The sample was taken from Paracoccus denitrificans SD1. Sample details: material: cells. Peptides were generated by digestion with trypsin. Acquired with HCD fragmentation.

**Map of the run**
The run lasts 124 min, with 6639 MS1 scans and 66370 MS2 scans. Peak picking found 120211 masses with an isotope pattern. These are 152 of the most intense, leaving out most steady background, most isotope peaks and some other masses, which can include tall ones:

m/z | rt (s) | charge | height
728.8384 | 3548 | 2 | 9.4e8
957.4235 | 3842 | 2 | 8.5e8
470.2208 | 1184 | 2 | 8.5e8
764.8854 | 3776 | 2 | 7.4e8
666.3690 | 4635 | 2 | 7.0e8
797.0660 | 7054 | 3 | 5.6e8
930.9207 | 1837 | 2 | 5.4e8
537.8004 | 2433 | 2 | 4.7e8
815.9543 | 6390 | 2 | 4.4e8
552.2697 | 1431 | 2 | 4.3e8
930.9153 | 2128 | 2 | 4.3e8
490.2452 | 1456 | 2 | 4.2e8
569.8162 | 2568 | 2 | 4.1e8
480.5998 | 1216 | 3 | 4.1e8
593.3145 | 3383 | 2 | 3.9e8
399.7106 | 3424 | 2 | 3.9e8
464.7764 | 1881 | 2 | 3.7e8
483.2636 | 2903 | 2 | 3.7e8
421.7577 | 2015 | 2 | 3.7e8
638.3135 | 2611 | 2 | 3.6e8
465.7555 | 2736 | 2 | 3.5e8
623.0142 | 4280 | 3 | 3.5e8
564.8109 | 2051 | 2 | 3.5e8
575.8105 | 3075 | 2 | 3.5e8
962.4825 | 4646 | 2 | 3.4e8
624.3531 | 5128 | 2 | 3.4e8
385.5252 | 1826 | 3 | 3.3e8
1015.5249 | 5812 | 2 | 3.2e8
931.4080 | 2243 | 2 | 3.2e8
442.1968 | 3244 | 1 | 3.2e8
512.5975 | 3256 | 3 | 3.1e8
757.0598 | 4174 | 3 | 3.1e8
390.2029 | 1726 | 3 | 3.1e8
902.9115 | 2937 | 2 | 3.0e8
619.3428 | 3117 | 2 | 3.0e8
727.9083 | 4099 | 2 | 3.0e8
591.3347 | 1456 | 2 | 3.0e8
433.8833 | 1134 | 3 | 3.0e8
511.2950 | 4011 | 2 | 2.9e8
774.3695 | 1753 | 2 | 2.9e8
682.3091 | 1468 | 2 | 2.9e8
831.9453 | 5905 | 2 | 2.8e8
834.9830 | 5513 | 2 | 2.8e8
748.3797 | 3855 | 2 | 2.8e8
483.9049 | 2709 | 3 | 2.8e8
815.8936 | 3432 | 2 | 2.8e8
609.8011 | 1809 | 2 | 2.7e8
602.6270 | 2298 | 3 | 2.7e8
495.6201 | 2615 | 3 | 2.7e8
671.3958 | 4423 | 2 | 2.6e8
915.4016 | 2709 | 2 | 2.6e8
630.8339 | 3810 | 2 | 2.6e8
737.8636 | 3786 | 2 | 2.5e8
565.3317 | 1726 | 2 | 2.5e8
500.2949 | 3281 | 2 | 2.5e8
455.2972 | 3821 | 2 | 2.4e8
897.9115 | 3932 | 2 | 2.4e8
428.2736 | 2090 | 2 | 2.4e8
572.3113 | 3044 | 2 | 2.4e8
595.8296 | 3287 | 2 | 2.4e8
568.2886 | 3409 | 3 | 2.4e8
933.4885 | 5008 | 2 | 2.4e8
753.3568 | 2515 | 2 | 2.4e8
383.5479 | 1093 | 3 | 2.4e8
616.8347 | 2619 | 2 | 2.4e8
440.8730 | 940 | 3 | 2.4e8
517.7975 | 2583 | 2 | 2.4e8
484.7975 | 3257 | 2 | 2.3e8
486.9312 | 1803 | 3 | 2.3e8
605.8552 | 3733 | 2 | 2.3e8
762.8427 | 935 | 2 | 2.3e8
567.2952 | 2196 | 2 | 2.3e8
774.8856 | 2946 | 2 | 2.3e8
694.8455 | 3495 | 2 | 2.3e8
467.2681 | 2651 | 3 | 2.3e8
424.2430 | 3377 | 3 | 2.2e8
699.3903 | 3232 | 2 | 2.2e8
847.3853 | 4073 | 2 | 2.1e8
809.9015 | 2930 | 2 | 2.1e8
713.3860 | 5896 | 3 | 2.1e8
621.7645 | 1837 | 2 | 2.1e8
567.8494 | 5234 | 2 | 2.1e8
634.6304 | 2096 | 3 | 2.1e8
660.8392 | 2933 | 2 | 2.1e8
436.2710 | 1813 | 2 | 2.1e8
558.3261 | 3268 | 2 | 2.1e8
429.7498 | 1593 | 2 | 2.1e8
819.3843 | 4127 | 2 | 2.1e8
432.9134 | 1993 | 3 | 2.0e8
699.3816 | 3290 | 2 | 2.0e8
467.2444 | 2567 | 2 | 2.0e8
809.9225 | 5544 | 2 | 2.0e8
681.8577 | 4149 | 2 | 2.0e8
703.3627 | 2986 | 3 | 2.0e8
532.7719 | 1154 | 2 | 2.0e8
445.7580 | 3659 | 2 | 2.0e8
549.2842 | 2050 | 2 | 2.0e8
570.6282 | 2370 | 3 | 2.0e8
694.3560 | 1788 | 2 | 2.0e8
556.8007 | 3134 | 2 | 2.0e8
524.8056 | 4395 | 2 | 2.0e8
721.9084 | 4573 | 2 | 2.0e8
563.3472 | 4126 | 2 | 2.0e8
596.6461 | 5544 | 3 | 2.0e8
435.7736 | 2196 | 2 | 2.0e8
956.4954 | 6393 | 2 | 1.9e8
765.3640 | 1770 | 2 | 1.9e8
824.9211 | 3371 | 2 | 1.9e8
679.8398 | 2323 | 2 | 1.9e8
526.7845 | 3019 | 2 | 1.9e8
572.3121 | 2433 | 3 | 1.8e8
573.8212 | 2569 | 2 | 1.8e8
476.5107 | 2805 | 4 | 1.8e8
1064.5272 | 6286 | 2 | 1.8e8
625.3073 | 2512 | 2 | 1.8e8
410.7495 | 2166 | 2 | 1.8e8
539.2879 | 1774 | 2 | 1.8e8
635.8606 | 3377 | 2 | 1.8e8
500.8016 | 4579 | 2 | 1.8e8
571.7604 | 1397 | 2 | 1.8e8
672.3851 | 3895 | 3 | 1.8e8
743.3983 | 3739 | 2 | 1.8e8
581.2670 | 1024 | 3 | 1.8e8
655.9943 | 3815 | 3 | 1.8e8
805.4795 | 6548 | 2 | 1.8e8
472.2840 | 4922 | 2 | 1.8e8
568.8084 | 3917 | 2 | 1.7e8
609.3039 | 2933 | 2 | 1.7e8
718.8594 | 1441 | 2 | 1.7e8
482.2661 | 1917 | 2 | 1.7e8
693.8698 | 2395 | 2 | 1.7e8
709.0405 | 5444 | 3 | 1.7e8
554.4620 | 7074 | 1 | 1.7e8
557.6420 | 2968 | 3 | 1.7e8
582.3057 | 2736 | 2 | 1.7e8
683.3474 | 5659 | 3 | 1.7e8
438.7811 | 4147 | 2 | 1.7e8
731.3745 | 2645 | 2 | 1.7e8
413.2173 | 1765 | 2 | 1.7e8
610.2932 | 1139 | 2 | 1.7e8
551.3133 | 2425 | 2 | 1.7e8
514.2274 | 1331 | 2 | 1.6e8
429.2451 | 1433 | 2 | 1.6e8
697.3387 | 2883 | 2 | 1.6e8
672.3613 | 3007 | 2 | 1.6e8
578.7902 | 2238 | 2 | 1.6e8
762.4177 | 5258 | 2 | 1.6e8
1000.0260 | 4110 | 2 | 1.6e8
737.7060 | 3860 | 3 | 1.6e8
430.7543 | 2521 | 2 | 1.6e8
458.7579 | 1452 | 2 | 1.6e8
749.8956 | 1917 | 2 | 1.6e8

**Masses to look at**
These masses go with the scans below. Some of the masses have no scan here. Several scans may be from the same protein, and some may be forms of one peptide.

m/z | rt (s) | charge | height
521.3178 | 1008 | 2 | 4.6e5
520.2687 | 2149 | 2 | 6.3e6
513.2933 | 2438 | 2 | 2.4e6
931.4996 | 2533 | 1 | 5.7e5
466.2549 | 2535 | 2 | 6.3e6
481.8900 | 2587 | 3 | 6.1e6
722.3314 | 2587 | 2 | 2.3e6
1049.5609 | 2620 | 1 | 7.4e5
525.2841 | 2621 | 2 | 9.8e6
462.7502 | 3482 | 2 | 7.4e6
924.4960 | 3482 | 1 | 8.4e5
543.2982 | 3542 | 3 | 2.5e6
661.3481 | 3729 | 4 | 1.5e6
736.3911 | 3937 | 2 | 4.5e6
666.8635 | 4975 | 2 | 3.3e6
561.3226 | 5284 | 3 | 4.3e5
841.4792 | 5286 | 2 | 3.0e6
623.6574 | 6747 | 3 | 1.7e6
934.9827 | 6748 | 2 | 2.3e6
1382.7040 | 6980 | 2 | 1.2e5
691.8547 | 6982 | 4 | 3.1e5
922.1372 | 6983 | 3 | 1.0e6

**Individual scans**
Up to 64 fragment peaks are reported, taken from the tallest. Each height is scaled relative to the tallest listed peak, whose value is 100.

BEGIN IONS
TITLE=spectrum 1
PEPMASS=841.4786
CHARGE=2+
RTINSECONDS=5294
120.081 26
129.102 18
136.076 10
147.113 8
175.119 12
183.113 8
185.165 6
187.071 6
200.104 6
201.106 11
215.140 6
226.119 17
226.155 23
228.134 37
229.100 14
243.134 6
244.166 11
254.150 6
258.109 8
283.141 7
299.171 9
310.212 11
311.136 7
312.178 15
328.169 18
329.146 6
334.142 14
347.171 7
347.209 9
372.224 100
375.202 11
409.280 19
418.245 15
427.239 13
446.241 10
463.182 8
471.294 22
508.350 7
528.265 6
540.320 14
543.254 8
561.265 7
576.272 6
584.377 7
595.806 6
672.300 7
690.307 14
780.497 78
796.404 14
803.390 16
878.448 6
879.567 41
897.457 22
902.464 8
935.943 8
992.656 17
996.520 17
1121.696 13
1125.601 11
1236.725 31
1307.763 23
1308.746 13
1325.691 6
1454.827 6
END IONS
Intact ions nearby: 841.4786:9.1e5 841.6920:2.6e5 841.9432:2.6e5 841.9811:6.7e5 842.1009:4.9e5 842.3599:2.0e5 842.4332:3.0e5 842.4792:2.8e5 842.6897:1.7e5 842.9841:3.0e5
Ion assignments:
- 147.11: y1
- 372.22: y3
- 471.29: y4
- 584.38: y5
- 780.50: y7
- 879.57: y8
- 992.66: y9
- 1121.70: y10
- 1236.73: y11
- 1307.76: y12
- 1454.83: y13
- 228.13: b3
- 375.20: b4
- 446.24: b5
- 561.27: b6
- 690.31: b7
- 803.39: b8
- 902.46: b9
- 129.10: y1-H2O
- 543.25: b6-H2O
- 672.30: b7-H2O
- 347.21: a4
- 418.25: a5
- 187.07: int AD
- 215.14: int EI-CO
- 226.12: int PQ
- 243.13: int EI
- 310.21: int IVP
- 334.14: int FAD
- 409.28: int IVPV
- 463.18: int FADE
- 120.08: imm(F)
Assignment: AGVFADEIVPVIVPQK
Confidence: confident, 99%
Could also be: none in contention
Protein: Beta-ketoadipyl-CoA thiolase (Pden_4811, A1BBH8)

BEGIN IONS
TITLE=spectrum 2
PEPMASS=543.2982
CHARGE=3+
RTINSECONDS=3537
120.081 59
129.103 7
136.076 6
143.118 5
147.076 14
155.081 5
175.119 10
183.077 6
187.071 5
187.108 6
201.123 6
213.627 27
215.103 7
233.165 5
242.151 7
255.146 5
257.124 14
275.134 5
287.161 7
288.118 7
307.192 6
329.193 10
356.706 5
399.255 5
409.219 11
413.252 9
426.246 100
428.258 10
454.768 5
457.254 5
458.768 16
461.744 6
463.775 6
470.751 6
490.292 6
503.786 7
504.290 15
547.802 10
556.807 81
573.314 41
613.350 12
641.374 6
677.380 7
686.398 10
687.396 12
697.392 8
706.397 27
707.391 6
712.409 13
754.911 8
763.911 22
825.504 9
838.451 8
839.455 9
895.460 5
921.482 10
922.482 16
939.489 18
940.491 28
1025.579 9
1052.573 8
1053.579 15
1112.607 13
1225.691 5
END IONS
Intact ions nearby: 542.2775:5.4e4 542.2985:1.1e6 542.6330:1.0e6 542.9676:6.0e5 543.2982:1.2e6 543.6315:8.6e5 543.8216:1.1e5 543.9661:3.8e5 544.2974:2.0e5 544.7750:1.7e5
Ion assignments:
- 147.08: y2
- 275.13: y3
- 457.25: b4
- 641.37: b6
- 712.41: b7
- 356.71: b7 2+
- 413.25: b8 2+
- 463.78: b9 2+
- 1112.61: b11
- 556.81: b11 2+
- 1225.69: b12
- 613.35: b12 2+
- 677.38: b13 2+
- 257.12: y3-H2O
- 454.77: b9-H2O 2+
- 490.29: b10-H2O 2+
- 547.80: b11-H2O 2+
- 288.12: int TAD
Assignment: RKGDLAALTADLQQAG
Confidence: confident, 99%
Could also be: none in contention
Protein: Toluene tolerance family protein (Pden_2034, A1B3N2)

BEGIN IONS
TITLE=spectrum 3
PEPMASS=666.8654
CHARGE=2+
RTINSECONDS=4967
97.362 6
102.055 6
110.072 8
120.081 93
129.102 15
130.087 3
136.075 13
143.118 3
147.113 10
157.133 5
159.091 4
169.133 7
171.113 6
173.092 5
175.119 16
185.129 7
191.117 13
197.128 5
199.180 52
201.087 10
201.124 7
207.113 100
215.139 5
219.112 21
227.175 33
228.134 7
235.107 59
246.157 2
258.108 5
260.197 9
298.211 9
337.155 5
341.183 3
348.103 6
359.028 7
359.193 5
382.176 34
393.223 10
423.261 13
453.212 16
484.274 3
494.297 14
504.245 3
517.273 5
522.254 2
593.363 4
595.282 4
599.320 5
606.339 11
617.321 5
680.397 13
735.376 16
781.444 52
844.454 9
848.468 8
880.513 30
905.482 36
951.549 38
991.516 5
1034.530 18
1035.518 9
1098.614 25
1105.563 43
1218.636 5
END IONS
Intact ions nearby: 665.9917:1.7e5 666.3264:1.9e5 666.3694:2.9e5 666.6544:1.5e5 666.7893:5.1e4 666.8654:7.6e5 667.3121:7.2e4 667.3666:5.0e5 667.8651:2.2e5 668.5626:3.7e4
Ion assignments:
- 147.11: y1
- 260.20: y2
- 423.26: y3
- 494.30: y4
- 593.36: y5
- 680.40: y6
- 781.44: y7
- 880.51: y8
- 951.55: y9
- 1098.61: y10
- 235.11: b2
- 382.18: b3
- 453.21: b4
- 129.10: y1-H2O
- 130.09: y1-NH3
- 207.11: a2
- 143.12: int AV-CO
- 171.11: int AV
- 191.12: int FA-CO
- 201.12: int VT
- 219.11: int FA
- 359.19: int AVTS
- 120.08: imm(F)
- 136.08: imm(Y)
Assignment: SFFAVTSVAYLK
Confidence: confident, 99%
Could also be: none in contention
Protein: Toluene tolerance family protein (Pden_2034, A1B3N2)
Apparently also in the isolation window: ILAEGLENVFAR [z=2] - y1 175.12, b2 227.18, y2 246.16, b3 298.21, y3 393.22, b5 484.27, y5 606.34, y6 735.38, y8 905.48, y9 1034.53, y10 1105.56

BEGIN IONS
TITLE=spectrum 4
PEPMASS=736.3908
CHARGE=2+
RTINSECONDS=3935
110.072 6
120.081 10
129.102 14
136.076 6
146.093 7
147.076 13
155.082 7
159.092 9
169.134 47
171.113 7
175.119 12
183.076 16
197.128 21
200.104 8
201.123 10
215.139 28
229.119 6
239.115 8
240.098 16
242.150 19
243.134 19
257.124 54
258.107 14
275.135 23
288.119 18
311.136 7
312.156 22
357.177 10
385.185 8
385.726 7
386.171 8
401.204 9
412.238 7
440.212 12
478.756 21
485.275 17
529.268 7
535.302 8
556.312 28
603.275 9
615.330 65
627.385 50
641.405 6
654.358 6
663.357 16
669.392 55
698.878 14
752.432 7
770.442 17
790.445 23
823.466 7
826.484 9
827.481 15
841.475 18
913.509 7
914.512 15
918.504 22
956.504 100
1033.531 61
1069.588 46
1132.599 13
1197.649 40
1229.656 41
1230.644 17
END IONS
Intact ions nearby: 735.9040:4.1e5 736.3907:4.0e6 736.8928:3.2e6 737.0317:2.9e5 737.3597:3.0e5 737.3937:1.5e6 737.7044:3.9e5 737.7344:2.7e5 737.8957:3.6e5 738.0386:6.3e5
Compared with scan 2, this peptide measures about 156.11 Da lighter. Recurring here: that scan's y2 and y3. Moved by the same mass, divided by the ion's charge: scan 2's b6 to 485.28 (b5 here), b7 to 556.31 (b6 here), b9 2+ to 385.73 (b8 2+ here), b11 to 956.50 (b10 here), b11 2+ to 478.76 (b10 2+ here).
Ion assignments:
- 147.08: y2
- 275.14: y3
- 485.28: b5
- 556.31: b6
- 669.39: b7
- 770.44: b8
- 385.73: b8 2+
- 841.48: b9
- 956.50: b10
- 478.76: b10 2+
- 1069.59: b11
- 535.30: b11 2+
- 1197.65: b12
- 663.36: b13 2+
- 698.88: b14 2+
- 257.12: y3-H2O
- 258.11: y3-NH3
- 385.19: y4-H2O
- 386.17: y4-NH3
- 752.43: b8-H2O
- 823.47: b9-H2O
- 412.24: b9-H2O 2+
- 654.36: b13-H2O 2+
- 288.12: int TAD
- 357.18: int DLQ
- 401.20: int LTAD
Assignment: KGDLAALTADLQQAG
Confidence: confident, 99%
Could also be: none in contention
Protein: Toluene tolerance family protein (Pden_2034, A1B3N2)

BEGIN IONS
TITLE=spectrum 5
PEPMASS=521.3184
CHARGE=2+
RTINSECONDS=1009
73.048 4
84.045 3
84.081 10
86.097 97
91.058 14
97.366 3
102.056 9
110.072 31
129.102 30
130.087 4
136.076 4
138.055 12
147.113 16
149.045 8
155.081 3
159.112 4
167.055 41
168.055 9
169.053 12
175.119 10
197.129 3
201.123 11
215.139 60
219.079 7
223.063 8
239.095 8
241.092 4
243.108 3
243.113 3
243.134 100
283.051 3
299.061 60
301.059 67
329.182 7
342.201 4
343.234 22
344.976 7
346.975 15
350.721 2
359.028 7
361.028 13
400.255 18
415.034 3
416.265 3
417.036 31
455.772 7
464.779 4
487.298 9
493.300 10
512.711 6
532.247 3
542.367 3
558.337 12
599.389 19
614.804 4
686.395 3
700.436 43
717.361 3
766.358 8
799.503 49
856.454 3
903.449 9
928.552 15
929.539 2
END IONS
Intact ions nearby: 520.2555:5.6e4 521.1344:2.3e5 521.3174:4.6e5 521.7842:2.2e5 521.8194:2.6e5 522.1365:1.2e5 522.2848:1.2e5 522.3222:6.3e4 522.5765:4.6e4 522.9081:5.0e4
Ion assignments:
- 147.11: y1
- 343.23: y3
- 542.37: y5
- 599.39: y6
- 700.44: y7
- 350.72: y7 2+
- 799.50: y8
- 400.26: y8 2+
- 928.55: y9
- 464.78: y9 2+
- 243.13: b2
- 342.20: b3
- 129.10: y1-H2O
- 130.09: y1-NH3
- 455.77: y9-H2O 2+
- 215.14: a2
- 197.13: int PV
- 201.12: int VT
- 329.18: int VTGA
- 84.05: imm(E-H2O)
- 84.08: imm(K-NH3)
- 86.10: imm(L/I)
- 102.06: imm(E)
Assignment: IEVTGAKPVK
Confidence: confident, 99%
Could also be: none in contention
Protein: Toluene tolerance family protein (Pden_2034, A1B3N2)
Apparently also in the isolation window: LENQAAQIR [z=2] - y1 175.12, y3 416.27, y4 487.30, y5 558.34, y6 686.40

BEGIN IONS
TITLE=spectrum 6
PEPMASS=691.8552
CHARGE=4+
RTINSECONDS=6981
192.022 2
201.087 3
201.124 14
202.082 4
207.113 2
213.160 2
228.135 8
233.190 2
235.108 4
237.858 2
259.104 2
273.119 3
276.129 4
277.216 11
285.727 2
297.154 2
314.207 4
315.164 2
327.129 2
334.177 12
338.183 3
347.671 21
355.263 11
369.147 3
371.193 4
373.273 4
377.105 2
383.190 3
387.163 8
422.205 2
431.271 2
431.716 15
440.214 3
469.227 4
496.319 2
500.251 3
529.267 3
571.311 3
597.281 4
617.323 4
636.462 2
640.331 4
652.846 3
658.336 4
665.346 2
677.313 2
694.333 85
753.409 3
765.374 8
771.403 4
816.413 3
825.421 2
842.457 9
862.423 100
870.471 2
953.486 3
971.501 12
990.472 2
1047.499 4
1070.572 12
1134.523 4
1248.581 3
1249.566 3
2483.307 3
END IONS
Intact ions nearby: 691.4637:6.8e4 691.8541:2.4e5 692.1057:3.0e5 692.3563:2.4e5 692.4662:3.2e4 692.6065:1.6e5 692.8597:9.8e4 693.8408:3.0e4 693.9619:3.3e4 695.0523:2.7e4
Ion assignments:
- 338.18: y2
- 469.23: y3
- 597.28: y4
- 694.33: y5
- 347.67: y5 2+
- 765.37: y6
- 383.19: y6 2+
- 862.42: y7
- 431.72: y7 2+
- 990.47: y8
- 1047.50: y9
- 1134.52: y10
- 1248.58: y11
- 201.12: b2
- 314.21: b3
- 571.31: b5
- 658.34: b6
- 842.46: b8
- 971.50: b9
- 1070.57: b10
- 677.31: y5-NH3
- 640.33: b6-H2O
- 753.41: b7-H2O
- 825.42: b8-NH3
- 953.49: b9-H2O
- 201.09: int AE
- 202.08: int NS
- 207.11: int YA-CO
- 213.16: int VI
- 228.14: int IN
- 235.11: int YA
- 259.10: int NSG
- 273.12: int SGQ
- 297.15: int QPA
- 315.16: int INS
- 334.18: int VYA
- 371.19: int IEQ
- 387.16: int NSGQ
Assignment: SLIEQSLAEVYAVINSGQPAPQMYR
Confidence: confident, 99%
Could also be: none in contention
Protein: Toluene tolerance family protein (Pden_2034, A1B3N2)

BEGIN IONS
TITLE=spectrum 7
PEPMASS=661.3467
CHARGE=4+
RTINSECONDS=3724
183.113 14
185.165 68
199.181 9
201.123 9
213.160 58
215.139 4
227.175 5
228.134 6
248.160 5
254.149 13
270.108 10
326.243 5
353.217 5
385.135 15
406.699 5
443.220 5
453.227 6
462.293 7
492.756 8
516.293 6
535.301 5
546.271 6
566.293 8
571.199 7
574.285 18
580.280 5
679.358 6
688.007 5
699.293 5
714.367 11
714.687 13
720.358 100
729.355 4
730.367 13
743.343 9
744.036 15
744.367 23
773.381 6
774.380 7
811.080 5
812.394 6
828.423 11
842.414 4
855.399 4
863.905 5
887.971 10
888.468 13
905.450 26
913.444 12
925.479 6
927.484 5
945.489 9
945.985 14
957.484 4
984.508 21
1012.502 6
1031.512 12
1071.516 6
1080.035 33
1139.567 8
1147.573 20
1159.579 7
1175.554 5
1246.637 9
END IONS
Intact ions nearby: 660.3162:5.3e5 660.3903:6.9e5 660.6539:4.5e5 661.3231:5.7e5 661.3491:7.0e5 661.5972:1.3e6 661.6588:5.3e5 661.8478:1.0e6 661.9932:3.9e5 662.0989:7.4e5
Ion assignments: nothing assigned
Assignment: unidentified
Seems to contain ions of: NHTVQYVAYPEYPFPR [z=3] - y4 516.29, b5 580.28, y5 679.36, b6 743.34, b7 842.41, y7 905.45

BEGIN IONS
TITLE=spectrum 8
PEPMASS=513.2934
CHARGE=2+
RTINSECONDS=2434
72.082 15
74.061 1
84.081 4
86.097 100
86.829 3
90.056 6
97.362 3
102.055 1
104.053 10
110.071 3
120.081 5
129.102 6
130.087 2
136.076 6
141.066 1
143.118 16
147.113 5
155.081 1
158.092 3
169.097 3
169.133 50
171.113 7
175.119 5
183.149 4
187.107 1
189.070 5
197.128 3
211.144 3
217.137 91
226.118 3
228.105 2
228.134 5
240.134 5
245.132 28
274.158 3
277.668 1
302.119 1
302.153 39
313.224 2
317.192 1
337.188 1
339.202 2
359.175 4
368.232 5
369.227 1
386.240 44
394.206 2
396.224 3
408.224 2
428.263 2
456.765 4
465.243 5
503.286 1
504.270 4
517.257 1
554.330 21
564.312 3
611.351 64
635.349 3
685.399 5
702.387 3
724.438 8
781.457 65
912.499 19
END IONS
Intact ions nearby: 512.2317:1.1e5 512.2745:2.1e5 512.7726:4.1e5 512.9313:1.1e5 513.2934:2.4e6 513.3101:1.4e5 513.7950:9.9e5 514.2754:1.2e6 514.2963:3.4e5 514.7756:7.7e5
Ion assignments:
- 147.11: y1
- 386.24: y4
- 554.33: y6
- 277.67: y6 2+
- 611.35: y7
- 724.44: y8
- 781.46: y9
- 912.50: y10
- 245.13: b2
- 302.15: b3
- 129.10: y1-H2O
- 130.09: y1-NH3
- 368.23: y4-H2O
- 217.14: a2
- 274.16: a3
- 143.12: int GI-CO
- 155.08: int GP
- 169.10: int PA
- 171.11: int GI
- 189.07: int MG
- 226.12: int GPA
- 228.13: int GIG
- 240.13: int APA
- 337.19: int PAPA
- 339.20: int IGPA
- 359.18: int MGIG
- 408.22: int PAPAA
- 84.08: imm(K-NH3)
- 86.10: imm(L/I)
- 104.05: imm(M)
Assignment: IMGIGPAPAAK
Confidence: confident, 99%
Could also be: none in contention
Protein: Beta-ketoadipyl-CoA thiolase (Pden_4811, A1BBH8)

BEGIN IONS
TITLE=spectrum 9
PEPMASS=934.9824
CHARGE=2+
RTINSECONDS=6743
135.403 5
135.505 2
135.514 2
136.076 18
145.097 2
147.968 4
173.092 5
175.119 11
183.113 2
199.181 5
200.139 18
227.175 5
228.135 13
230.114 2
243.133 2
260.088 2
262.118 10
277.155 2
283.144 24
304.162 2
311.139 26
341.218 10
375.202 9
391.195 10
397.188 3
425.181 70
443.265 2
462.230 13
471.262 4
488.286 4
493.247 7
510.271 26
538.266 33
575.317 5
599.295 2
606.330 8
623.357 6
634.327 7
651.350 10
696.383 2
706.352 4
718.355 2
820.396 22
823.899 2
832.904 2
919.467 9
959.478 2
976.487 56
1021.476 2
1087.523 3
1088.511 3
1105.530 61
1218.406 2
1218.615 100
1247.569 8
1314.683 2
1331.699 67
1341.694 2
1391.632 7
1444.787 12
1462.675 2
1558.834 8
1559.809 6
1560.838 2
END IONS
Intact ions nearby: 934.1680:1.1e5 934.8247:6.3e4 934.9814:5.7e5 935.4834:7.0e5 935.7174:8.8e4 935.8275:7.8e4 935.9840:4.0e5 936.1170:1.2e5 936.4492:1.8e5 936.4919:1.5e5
Ion assignments:
- 175.12: y1
- 304.16: y2
- 391.20: y3
- 462.23: y4
- 575.32: y5
- 706.35: y6
- 820.40: y7
- 919.47: y8
- 976.49: y9
- 1105.53: y10
- 1218.62: y11
- 1331.70: y12
- 1444.79: y13
- 1558.83: y14
- 311.14: b2
- 425.18: b3
- 538.27: b4
- 651.35: b5
- 1087.52: y10-H2O
- 1088.51: y10-NH3
- 1314.68: y12-NH3
- 634.33: b5-NH3
- 283.14: a2
- 397.19: a3
- 510.27: a4
- 623.36: a5
- 199.18: int II-CO
- 200.14: int NI-CO
- 227.18: int II
- 228.14: int NI
- 243.13: int IE
- 262.12: int FN
- 341.22: int NII
- 375.20: int FNI
- 488.29: int FNII
- 136.08: imm(Y)
Assignment: YFNIIIEGVNMLASER
Confidence: confident, 99%
Could also be: none in contention
Protein: Toluene tolerance family protein (Pden_2034, A1B3N2)

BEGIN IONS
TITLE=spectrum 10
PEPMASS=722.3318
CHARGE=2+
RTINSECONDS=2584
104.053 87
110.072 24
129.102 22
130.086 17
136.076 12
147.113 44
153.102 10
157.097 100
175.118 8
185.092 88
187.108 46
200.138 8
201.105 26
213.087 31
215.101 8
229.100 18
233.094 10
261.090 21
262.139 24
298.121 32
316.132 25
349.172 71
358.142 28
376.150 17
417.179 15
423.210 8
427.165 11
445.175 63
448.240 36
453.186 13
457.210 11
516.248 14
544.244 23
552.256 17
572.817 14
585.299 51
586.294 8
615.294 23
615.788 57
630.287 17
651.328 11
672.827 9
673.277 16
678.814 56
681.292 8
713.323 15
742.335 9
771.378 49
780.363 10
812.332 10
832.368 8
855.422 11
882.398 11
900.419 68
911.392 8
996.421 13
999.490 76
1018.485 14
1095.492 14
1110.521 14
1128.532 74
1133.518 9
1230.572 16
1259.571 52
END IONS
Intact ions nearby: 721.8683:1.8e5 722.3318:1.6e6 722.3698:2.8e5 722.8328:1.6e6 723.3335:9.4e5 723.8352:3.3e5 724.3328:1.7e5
Ion assignments:
- 147.11: y1
- 262.14: y2
- 349.17: y3
- 448.24: y4
- 585.30: y5
- 771.38: y6
- 900.42: y7
- 999.49: y8
- 1128.53: y9
- 1259.57: y10
- 630.29: y10 2+
- 678.81: y11 2+
- 185.09: b2
- 316.13: b3
- 445.18: b4
- 544.24: b5
- 996.42: b8
- 1095.49: b9
- 129.10: y1-H2O
- 130.09: y1-NH3
- 1110.52: y9-H2O
- 298.12: b3-H2O
- 427.17: b4-H2O
- 157.10: a2
- 417.18: a4
- 516.25: a5
- 713.32: parent-H2O 2+
- 187.11: int VS
- 201.11: int PM-CO
- 229.10: int PM
- 233.09: int ME-CO
- 261.09: int ME
- 358.14: int PME
- 423.21: int WHV
- 453.19: int EWH
- 457.21: int PMEV
- 552.26: int VEWH
- 104.05: imm(M)
- 110.07: imm(H)
Assignment: SPMEVEWHVSDK
Confidence: confident, 99%
Could also be: none in contention
Protein: Toluene tolerance family protein (Pden_2034, A1B3N2)

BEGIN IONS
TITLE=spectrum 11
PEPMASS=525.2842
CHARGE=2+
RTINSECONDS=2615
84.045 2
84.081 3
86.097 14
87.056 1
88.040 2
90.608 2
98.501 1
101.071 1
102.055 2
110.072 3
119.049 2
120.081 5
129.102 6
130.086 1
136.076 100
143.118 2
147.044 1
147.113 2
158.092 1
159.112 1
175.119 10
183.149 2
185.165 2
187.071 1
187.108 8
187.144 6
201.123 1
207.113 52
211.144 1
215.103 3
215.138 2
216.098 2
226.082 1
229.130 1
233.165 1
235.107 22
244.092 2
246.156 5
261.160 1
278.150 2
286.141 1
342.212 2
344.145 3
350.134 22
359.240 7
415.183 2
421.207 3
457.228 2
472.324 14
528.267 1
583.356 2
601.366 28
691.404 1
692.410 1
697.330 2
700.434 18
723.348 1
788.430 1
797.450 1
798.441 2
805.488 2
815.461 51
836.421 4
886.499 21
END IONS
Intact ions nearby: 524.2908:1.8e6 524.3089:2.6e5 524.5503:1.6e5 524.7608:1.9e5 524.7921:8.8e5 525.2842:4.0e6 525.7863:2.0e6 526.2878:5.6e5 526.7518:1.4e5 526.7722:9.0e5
Ion assignments:
- 175.12: y1
- 246.16: y2
- 359.24: y3
- 472.32: y4
- 601.37: y5
- 700.43: y6
- 815.46: y7
- 886.50: y8
- 235.11: b2
- 350.13: b3
- 158.09: y1-NH3
- 229.13: y2-NH3
- 342.21: y3-NH3
- 583.36: y5-H2O
- 797.45: y7-H2O
- 798.44: y7-NH3
- 207.11: a2
- 187.07: int AD
- 187.11: int DV-CO
- 215.10: int DV
- 286.14: int ADV
- 344.15: int DVE
- 415.18: int ADVE
- 457.23: int DVEI
- 84.05: imm(E-H2O)
- 86.10: imm(L/I)
- 88.04: imm(D)
- 102.06: imm(E)
- 136.08: imm(Y)
Assignment: YADVEIIAR
Confidence: confident, 99%
Could also be: none in contention
Protein: Toluene tolerance family protein (Pden_2034, A1B3N2)

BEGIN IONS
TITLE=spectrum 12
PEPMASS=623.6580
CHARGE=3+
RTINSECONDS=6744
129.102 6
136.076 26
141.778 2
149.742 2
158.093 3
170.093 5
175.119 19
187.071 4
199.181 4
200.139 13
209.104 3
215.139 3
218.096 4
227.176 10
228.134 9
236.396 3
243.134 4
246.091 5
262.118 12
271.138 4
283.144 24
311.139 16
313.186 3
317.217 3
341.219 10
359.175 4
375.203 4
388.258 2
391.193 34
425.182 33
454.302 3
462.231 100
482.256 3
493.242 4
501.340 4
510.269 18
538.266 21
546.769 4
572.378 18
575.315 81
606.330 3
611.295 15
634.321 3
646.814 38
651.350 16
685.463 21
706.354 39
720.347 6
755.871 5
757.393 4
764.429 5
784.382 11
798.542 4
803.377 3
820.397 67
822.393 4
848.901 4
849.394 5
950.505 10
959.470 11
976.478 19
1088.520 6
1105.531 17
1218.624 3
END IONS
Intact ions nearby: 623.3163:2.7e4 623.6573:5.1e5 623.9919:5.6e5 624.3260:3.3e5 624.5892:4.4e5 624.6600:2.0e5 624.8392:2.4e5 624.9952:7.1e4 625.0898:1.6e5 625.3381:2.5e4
Same neutral mass as scan 9, in a different charge state and at about the same time. Recurring here: scan 9's y1, y3, y4, y5, y6, y7, y10 and y11.
Ion assignments:
- 175.12: y1
- 391.19: y3
- 462.23: y4
- 575.32: y5
- 706.35: y6
- 820.40: y7
- 1105.53: y10
- 1218.62: y11
- 311.14: b2
- 425.18: b3
- 538.27: b4
- 651.35: b5
- 764.43: b6
- 950.51: b8
- 158.09: y1-NH3
- 803.38: y7-NH3
- 959.47: y9-NH3
- 634.32: b5-NH3
- 283.14: a2
- 510.27: a4
- 187.07: int EG
- 199.18: int II-CO
- 200.14: int NI-CO
- 215.14: int IE-CO
- 218.10: int NM-CO
- 227.18: int II
- 228.13: int NI
- 243.13: int IE
- 246.09: int NM
- 262.12: int FN
- 271.14: int GVN
- 341.22: int NII
- 359.18: int NML
- 375.20: int FNI
- 454.30: int NIII
- 136.08: imm(Y)
Assignment: YFNIIIEGVNMLASER
Confidence: confident, 99%
Could also be: none in contention
Protein: Toluene tolerance family protein (Pden_2034, A1B3N2)

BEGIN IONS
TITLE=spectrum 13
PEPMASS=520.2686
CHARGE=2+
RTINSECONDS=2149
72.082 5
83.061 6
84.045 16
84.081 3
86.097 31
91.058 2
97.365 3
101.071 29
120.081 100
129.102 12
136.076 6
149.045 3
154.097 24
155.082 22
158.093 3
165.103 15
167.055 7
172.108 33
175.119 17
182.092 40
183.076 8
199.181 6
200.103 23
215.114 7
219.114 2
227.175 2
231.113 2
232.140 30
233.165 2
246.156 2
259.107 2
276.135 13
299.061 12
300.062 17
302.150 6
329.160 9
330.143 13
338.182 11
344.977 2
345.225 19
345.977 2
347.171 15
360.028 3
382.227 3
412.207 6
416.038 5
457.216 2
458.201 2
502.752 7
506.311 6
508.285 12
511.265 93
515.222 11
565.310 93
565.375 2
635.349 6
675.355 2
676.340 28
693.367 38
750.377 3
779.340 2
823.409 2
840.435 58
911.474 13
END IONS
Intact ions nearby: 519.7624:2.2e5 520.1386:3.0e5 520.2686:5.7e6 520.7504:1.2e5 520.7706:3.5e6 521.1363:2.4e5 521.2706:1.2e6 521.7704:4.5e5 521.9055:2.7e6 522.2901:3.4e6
Ion assignments:
- 175.12: y1
- 232.14: y2
- 345.23: y3
- 508.29: y4
- 565.31: y5
- 693.37: y6
- 840.44: y7
- 911.47: y8
- 200.10: b2
- 347.17: b3
- 158.09: y1-NH3
- 215.11: y2-NH3
- 676.34: y6-NH3
- 823.41: y7-NH3
- 412.21: y7-NH3 2+
- 182.09: b2-H2O
- 183.08: b2-NH3
- 329.16: b3-H2O
- 330.14: b3-NH3
- 457.22: b4-H2O
- 458.20: b4-NH3
- 515.22: b5-NH3
- 101.07: a1
- 172.11: a2
- 511.27: parent-H2O 2+
- 219.11: int AF
- 276.14: int FQ
- 84.05: imm(Q-NH3)
- 86.10: imm(L/I)
- 120.08: imm(F)
- 136.08: imm(Y)
Assignment: QAFQGYIGR
Confidence: confident, 99%
Could also be: none in contention
Protein: Toluene tolerance family protein (Pden_2034, A1B3N2)

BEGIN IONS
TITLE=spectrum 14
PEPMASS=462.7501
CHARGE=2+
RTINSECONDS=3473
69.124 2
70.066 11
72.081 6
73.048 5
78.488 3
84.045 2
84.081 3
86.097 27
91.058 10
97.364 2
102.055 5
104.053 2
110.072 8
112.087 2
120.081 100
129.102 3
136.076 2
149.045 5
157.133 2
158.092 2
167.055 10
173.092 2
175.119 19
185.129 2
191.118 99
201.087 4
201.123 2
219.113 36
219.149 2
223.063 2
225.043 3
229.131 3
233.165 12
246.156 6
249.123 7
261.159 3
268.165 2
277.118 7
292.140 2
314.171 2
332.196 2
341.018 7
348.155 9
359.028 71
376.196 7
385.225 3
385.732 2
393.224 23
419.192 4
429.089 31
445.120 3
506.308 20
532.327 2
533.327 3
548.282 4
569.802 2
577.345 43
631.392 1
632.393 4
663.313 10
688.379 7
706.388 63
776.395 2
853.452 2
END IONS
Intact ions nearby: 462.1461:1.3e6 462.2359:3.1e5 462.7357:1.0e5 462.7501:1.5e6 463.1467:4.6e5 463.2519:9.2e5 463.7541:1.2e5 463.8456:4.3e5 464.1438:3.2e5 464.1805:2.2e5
Ion assignments:
- 175.12: y1
- 246.16: y2
- 393.22: y3
- 506.31: y4
- 577.35: y5
- 706.39: y6
- 853.45: y7
- 219.11: b2
- 348.16: b3
- 419.19: b4
- 158.09: y1-NH3
- 229.13: y2-NH3
- 376.20: y3-NH3
- 688.38: y6-H2O
- 191.12: a2
- 157.13: int AI-CO
- 173.09: int EA-CO
- 185.13: int AI
- 201.09: int EA
- 233.17: int IF-CO
- 249.12: int FE-CO
- 261.16: int IF
- 277.12: int FE
- 314.17: int EAI
- 332.20: int AIF
- 84.05: imm(E-H2O)
- 86.10: imm(L/I)
- 102.06: imm(E)
- 112.09: imm(R-NH3)
- 120.08: imm(F)
Assignment: AFEAIFAR
Confidence: confident, 99%
Could also be: none in contention
Protein: Toluene tolerance family protein (Pden_2034, A1B3N2)

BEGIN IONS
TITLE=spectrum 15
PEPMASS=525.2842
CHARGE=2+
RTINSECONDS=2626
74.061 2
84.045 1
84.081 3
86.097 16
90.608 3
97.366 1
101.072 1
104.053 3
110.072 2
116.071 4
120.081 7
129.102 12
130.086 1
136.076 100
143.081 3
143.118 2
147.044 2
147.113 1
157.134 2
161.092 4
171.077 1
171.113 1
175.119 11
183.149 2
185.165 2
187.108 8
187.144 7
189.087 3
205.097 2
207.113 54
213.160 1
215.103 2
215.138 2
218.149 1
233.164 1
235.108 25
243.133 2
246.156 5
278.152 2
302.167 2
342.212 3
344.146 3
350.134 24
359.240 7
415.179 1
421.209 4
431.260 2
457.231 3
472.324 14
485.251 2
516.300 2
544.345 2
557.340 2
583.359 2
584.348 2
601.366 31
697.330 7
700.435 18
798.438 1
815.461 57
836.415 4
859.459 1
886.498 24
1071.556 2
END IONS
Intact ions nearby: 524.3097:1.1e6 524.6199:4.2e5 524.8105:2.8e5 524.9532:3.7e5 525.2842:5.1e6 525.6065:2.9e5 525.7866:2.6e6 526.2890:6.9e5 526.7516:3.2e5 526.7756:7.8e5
The same precursor as scan 11 and at about the same time. Shared peaks include that scan's y1, y2, y3, y4, y5, y6, y7 and y8.
Ion assignments:
- 175.12: y1
- 246.16: y2
- 359.24: y3
- 472.32: y4
- 601.37: y5
- 700.44: y6
- 815.46: y7
- 886.50: y8
- 235.11: b2
- 350.13: b3
- 342.21: y3-NH3
- 583.36: y5-H2O
- 798.44: y7-NH3
- 207.11: a2
- 187.11: int DV-CO
- 215.10: int DV
- 215.14: int EI-CO
- 243.13: int EI
- 344.15: int DVE
- 415.18: int ADVE
- 457.23: int DVEI
- 84.05: imm(E-H2O)
- 86.10: imm(L/I)
- 136.08: imm(Y)
Assignment: YADVEIIAR
Confidence: confident, 99%
Could also be: none in contention
Protein: Toluene tolerance family protein (Pden_2034, A1B3N2)

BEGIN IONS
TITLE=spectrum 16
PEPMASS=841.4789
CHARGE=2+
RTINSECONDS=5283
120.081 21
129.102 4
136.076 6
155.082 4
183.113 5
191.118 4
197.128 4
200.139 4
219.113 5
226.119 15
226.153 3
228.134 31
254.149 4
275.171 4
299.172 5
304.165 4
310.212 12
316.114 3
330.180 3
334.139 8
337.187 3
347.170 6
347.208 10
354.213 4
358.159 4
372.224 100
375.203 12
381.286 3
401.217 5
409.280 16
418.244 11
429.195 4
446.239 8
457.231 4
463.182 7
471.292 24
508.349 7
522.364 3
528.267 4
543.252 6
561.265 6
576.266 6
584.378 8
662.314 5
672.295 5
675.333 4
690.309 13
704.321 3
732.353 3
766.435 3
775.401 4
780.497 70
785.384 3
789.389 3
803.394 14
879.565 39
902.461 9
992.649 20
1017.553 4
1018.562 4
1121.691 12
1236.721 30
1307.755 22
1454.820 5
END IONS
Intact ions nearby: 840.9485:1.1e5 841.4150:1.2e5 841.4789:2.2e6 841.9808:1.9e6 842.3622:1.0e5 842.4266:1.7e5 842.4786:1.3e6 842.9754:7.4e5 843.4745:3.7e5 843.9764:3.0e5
Same precursor as scan 1 and at about the same time. The peaks in common include that scan's y5, y7, y8, y9, y10, y11, y12 and y13.
Ion assignments:
- 275.17: y2
- 372.22: y3
- 471.29: y4
- 584.38: y5
- 780.50: y7
- 879.57: y8
- 992.65: y9
- 1121.69: y10
- 1236.72: y11
- 1307.76: y12
- 1454.82: y13
- 228.13: b3
- 375.20: b4
- 446.24: b5
- 561.27: b6
- 690.31: b7
- 803.39: b8
- 902.46: b9
- 129.10: y1-H2O
- 354.21: y3-H2O
- 543.25: b6-H2O
- 672.30: b7-H2O
- 785.38: b8-H2O
- 200.14: a3
- 347.21: a4
- 418.24: a5
- 662.31: a7
- 775.40: a8
- 191.12: int FA-CO
- 197.13: int VP
- 219.11: int FA
- 226.12: int PQ
- 304.17: int GVF
- 310.21: int IVP
- 316.11: int ADE
- 334.14: int FAD
- 358.16: int DEI
- 409.28: int IVPV
- 429.20: int ADEI
- 457.23: int DEIV
- 463.18: int FADE
- 120.08: imm(F)
Assignment: AGVFADEIVPVIVPQK
Confidence: confident, 99%
Could also be: none in contention
Protein: Beta-ketoadipyl-CoA thiolase (Pden_4811, A1BBH8)

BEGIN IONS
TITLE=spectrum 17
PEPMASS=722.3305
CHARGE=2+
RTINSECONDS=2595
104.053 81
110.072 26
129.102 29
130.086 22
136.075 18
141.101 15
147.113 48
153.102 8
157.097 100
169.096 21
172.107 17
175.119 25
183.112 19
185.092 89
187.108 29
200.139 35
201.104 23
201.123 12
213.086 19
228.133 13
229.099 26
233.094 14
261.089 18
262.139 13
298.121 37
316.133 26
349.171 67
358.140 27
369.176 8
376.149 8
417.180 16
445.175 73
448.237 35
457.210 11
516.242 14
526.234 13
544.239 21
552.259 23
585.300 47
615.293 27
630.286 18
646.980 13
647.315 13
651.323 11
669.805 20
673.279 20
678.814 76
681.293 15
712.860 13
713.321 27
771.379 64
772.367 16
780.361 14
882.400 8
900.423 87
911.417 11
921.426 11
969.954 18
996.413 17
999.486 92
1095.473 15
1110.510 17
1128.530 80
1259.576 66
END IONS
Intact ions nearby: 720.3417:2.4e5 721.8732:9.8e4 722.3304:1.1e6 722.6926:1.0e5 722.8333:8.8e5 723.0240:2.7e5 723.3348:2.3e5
The same precursor as scan 10 and at about the same time. Shared peaks include scan 10's y5, y6, y7, y8, y9, y10, y10 2+ and y11 2+.
Ion assignments:
- 147.11: y1
- 262.14: y2
- 349.17: y3
- 448.24: y4
- 585.30: y5
- 771.38: y6
- 900.42: y7
- 999.49: y8
- 1128.53: y9
- 1259.58: y10
- 630.29: y10 2+
- 678.81: y11 2+
- 185.09: b2
- 316.13: b3
- 445.18: b4
- 544.24: b5
- 673.28: b6
- 996.41: b8
- 1095.47: b9
- 129.10: y1-H2O
- 130.09: y1-NH3
- 882.40: y7-H2O
- 1110.51: y9-H2O
- 669.81: y11-H2O 2+
- 298.12: b3-H2O
- 526.23: b5-H2O
- 157.10: a2
- 417.18: a4
- 713.32: parent-H2O 2+
- 169.10: int VS-H2O
- 187.11: int VS
- 201.10: int PM-CO
- 229.10: int PM
- 233.09: int ME-CO
- 261.09: int ME
- 358.14: int PME
- 457.21: int PMEV
- 552.26: int VEWH
- 104.05: imm(M)
- 110.07: imm(H)
Assignment: SPMEVEWHVSDK
Confidence: confident, 99%
Could also be: none in contention
Protein: Toluene tolerance family protein (Pden_2034, A1B3N2)

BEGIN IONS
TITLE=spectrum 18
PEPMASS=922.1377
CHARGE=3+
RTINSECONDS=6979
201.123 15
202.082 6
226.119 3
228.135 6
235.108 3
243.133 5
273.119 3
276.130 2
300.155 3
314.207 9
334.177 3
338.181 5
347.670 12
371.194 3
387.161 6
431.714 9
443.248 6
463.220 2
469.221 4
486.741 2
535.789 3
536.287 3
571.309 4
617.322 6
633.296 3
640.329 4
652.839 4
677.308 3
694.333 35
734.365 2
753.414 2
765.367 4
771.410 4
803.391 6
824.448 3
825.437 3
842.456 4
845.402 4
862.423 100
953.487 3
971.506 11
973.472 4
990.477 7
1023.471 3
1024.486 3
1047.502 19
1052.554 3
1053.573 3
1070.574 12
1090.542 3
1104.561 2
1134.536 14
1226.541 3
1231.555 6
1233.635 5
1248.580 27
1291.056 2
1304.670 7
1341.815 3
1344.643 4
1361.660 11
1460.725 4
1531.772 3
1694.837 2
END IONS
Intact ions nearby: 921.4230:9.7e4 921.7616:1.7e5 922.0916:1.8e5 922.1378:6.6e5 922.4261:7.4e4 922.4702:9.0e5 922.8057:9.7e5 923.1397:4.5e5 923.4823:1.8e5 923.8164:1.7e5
Same neutral mass as scan 6, at another charge and at about the same time. Recurring here: that scan's y5 2+, y6, y7, y7 2+, y8, y9, y10 and y11.
Ion assignments:
- 338.18: y2
- 469.22: y3
- 694.33: y5
- 347.67: y5 2+
- 765.37: y6
- 862.42: y7
- 431.71: y7 2+
- 990.48: y8
- 1047.50: y9
- 1134.54: y10
- 1248.58: y11
- 1361.66: y12
- 1460.73: y13
- 1531.77: y14
- 1694.84: y15
- 201.12: b2
- 314.21: b3
- 443.25: b4
- 571.31: b5
- 842.46: b8
- 971.51: b9
- 1070.57: b10
- 1233.64: b11
- 1304.67: b12
- 677.31: y5-NH3
- 845.40: y7-NH3
- 1231.56: y11-NH3
- 1344.64: y12-NH3
- 640.33: b6-H2O
- 753.41: b7-H2O
- 824.45: b8-H2O
- 825.44: b8-NH3
- 953.49: b9-H2O
- 1052.55: b10-H2O
- 202.08: int NS
- 226.12: int QP
- 228.14: int IN
- 235.11: int YA
- 243.13: int IE
- 273.12: int SGQ
- 300.16: int AEV
- 334.18: int VYA
- 371.19: int IEQ
- 387.16: int NSGQ
- 463.22: int AEVY
Assignment: SLIEQSLAEVYAVINSGQPAPQMYR
Confidence: confident, 99%
Could also be: none in contention
Protein: Toluene tolerance family protein (Pden_2034, A1B3N2)

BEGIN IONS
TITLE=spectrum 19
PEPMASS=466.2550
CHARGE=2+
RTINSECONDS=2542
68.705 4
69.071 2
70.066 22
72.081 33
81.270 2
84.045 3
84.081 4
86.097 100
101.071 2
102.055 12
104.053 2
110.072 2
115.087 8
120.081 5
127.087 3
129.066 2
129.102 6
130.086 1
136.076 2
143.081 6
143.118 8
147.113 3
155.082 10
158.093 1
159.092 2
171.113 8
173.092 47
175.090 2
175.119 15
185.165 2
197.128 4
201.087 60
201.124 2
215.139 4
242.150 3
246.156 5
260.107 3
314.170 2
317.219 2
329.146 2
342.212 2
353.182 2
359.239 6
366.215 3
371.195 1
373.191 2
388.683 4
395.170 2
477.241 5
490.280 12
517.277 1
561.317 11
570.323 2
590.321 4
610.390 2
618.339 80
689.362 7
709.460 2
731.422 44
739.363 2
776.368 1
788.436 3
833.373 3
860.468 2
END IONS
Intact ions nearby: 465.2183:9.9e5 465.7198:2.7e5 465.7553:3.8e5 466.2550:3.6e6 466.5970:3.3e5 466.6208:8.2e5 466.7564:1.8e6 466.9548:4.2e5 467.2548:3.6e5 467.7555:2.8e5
Ion assignments:
- 175.12: y1
- 246.16: y2
- 359.24: y3
- 490.28: y4
- 561.32: y5
- 618.34: y6
- 731.42: y7
- 366.22: y7 2+
- 860.47: y8
- 201.09: b2
- 314.17: b3
- 371.20: b4
- 158.09: y1-NH3
- 342.21: y3-NH3
- 353.18: b4-H2O
- 173.09: a2
- 101.07: int GA-CO
- 129.07: int GA
- 143.12: int IG-CO
- 171.11: int IG
- 242.15: int IGA
- 260.11: int GAM
- 373.19: int IGAM
- 84.05: imm(E-H2O)
- 86.10: imm(L/I)
- 102.06: imm(E)
- 104.05: imm(M)
Assignment: AEIGAMLAR
Confidence: confident, 99%
Could also be: none in contention
Protein: Toluene tolerance family protein (Pden_2034, A1B3N2)
Apparently also in the isolation window: LLKPSAVVINTSR [z=3] - y4 477.24, y5 590.32, b6 610.39, b7 709.46

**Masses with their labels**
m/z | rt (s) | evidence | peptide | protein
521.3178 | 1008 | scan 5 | IEVTGAKPVK | Toluene tolerance family protein (A1B3N2)
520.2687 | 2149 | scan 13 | QAFQGYIGR | Toluene tolerance family protein (A1B3N2)
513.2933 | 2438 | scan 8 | IMGIGPAPAAK | Beta-ketoadipyl-CoA thiolase (A1BBH8)
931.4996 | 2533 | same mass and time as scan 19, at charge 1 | AEIGAMLAR | Toluene tolerance family protein (A1B3N2)
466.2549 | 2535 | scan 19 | AEIGAMLAR | Toluene tolerance family protein (A1B3N2)
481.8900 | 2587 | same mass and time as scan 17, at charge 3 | SPMEVEWHVSDK | Toluene tolerance family protein (A1B3N2)
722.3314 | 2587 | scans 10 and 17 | SPMEVEWHVSDK | Toluene tolerance family protein (A1B3N2)
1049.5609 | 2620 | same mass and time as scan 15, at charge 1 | YADVEIIAR | Toluene tolerance family protein (A1B3N2)
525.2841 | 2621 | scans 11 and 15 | YADVEIIAR | Toluene tolerance family protein (A1B3N2)
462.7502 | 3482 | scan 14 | AFEAIFAR | Toluene tolerance family protein (A1B3N2)
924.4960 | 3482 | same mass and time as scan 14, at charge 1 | AFEAIFAR | Toluene tolerance family protein (A1B3N2)
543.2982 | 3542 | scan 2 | RKGDLAALTADLQQAG | Toluene tolerance family protein (A1B3N2)
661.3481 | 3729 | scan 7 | unlabelled | -
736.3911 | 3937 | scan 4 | KGDLAALTADLQQAG | Toluene tolerance family protein (A1B3N2)
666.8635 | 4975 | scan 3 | SFFAVTSVAYLK | Toluene tolerance family protein (A1B3N2)
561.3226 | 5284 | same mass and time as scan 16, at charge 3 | AGVFADEIVPVIVPQK | Beta-ketoadipyl-CoA thiolase (A1BBH8)
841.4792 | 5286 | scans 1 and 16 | AGVFADEIVPVIVPQK | Beta-ketoadipyl-CoA thiolase (A1BBH8)
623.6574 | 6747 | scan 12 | YFNIIIEGVNMLASER | Toluene tolerance family protein (A1B3N2)
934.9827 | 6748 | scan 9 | YFNIIIEGVNMLASER | Toluene tolerance family protein (A1B3N2)
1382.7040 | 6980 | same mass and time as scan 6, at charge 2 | SLIEQSLAEVYAVINSGQPAPQMYR | Toluene tolerance family protein (A1B3N2)
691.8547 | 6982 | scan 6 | SLIEQSLAEVYAVINSGQPAPQMYR | Toluene tolerance family protein (A1B3N2)
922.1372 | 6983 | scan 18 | SLIEQSLAEVYAVINSGQPAPQMYR | Toluene tolerance family protein (A1B3N2)

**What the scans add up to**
- Scans 1, 8 and 16: 2 peptides of Beta-ketoadipyl-CoA thiolase (Pden_4811, A1BBH8). These scans cover residues 198-213 and 294-304 of its 401 residues.
- Scans 2, 3, 4, 5, 6, 9, 10, 11, 12, 13, 14, 15, 17, 18 and 19: 11 peptides of Toluene tolerance family protein (Pden_2034, A1B3N2). These scans cover residues 37-78, 98-106, 120-141, 144-155 and 161-201 of its 201 residues.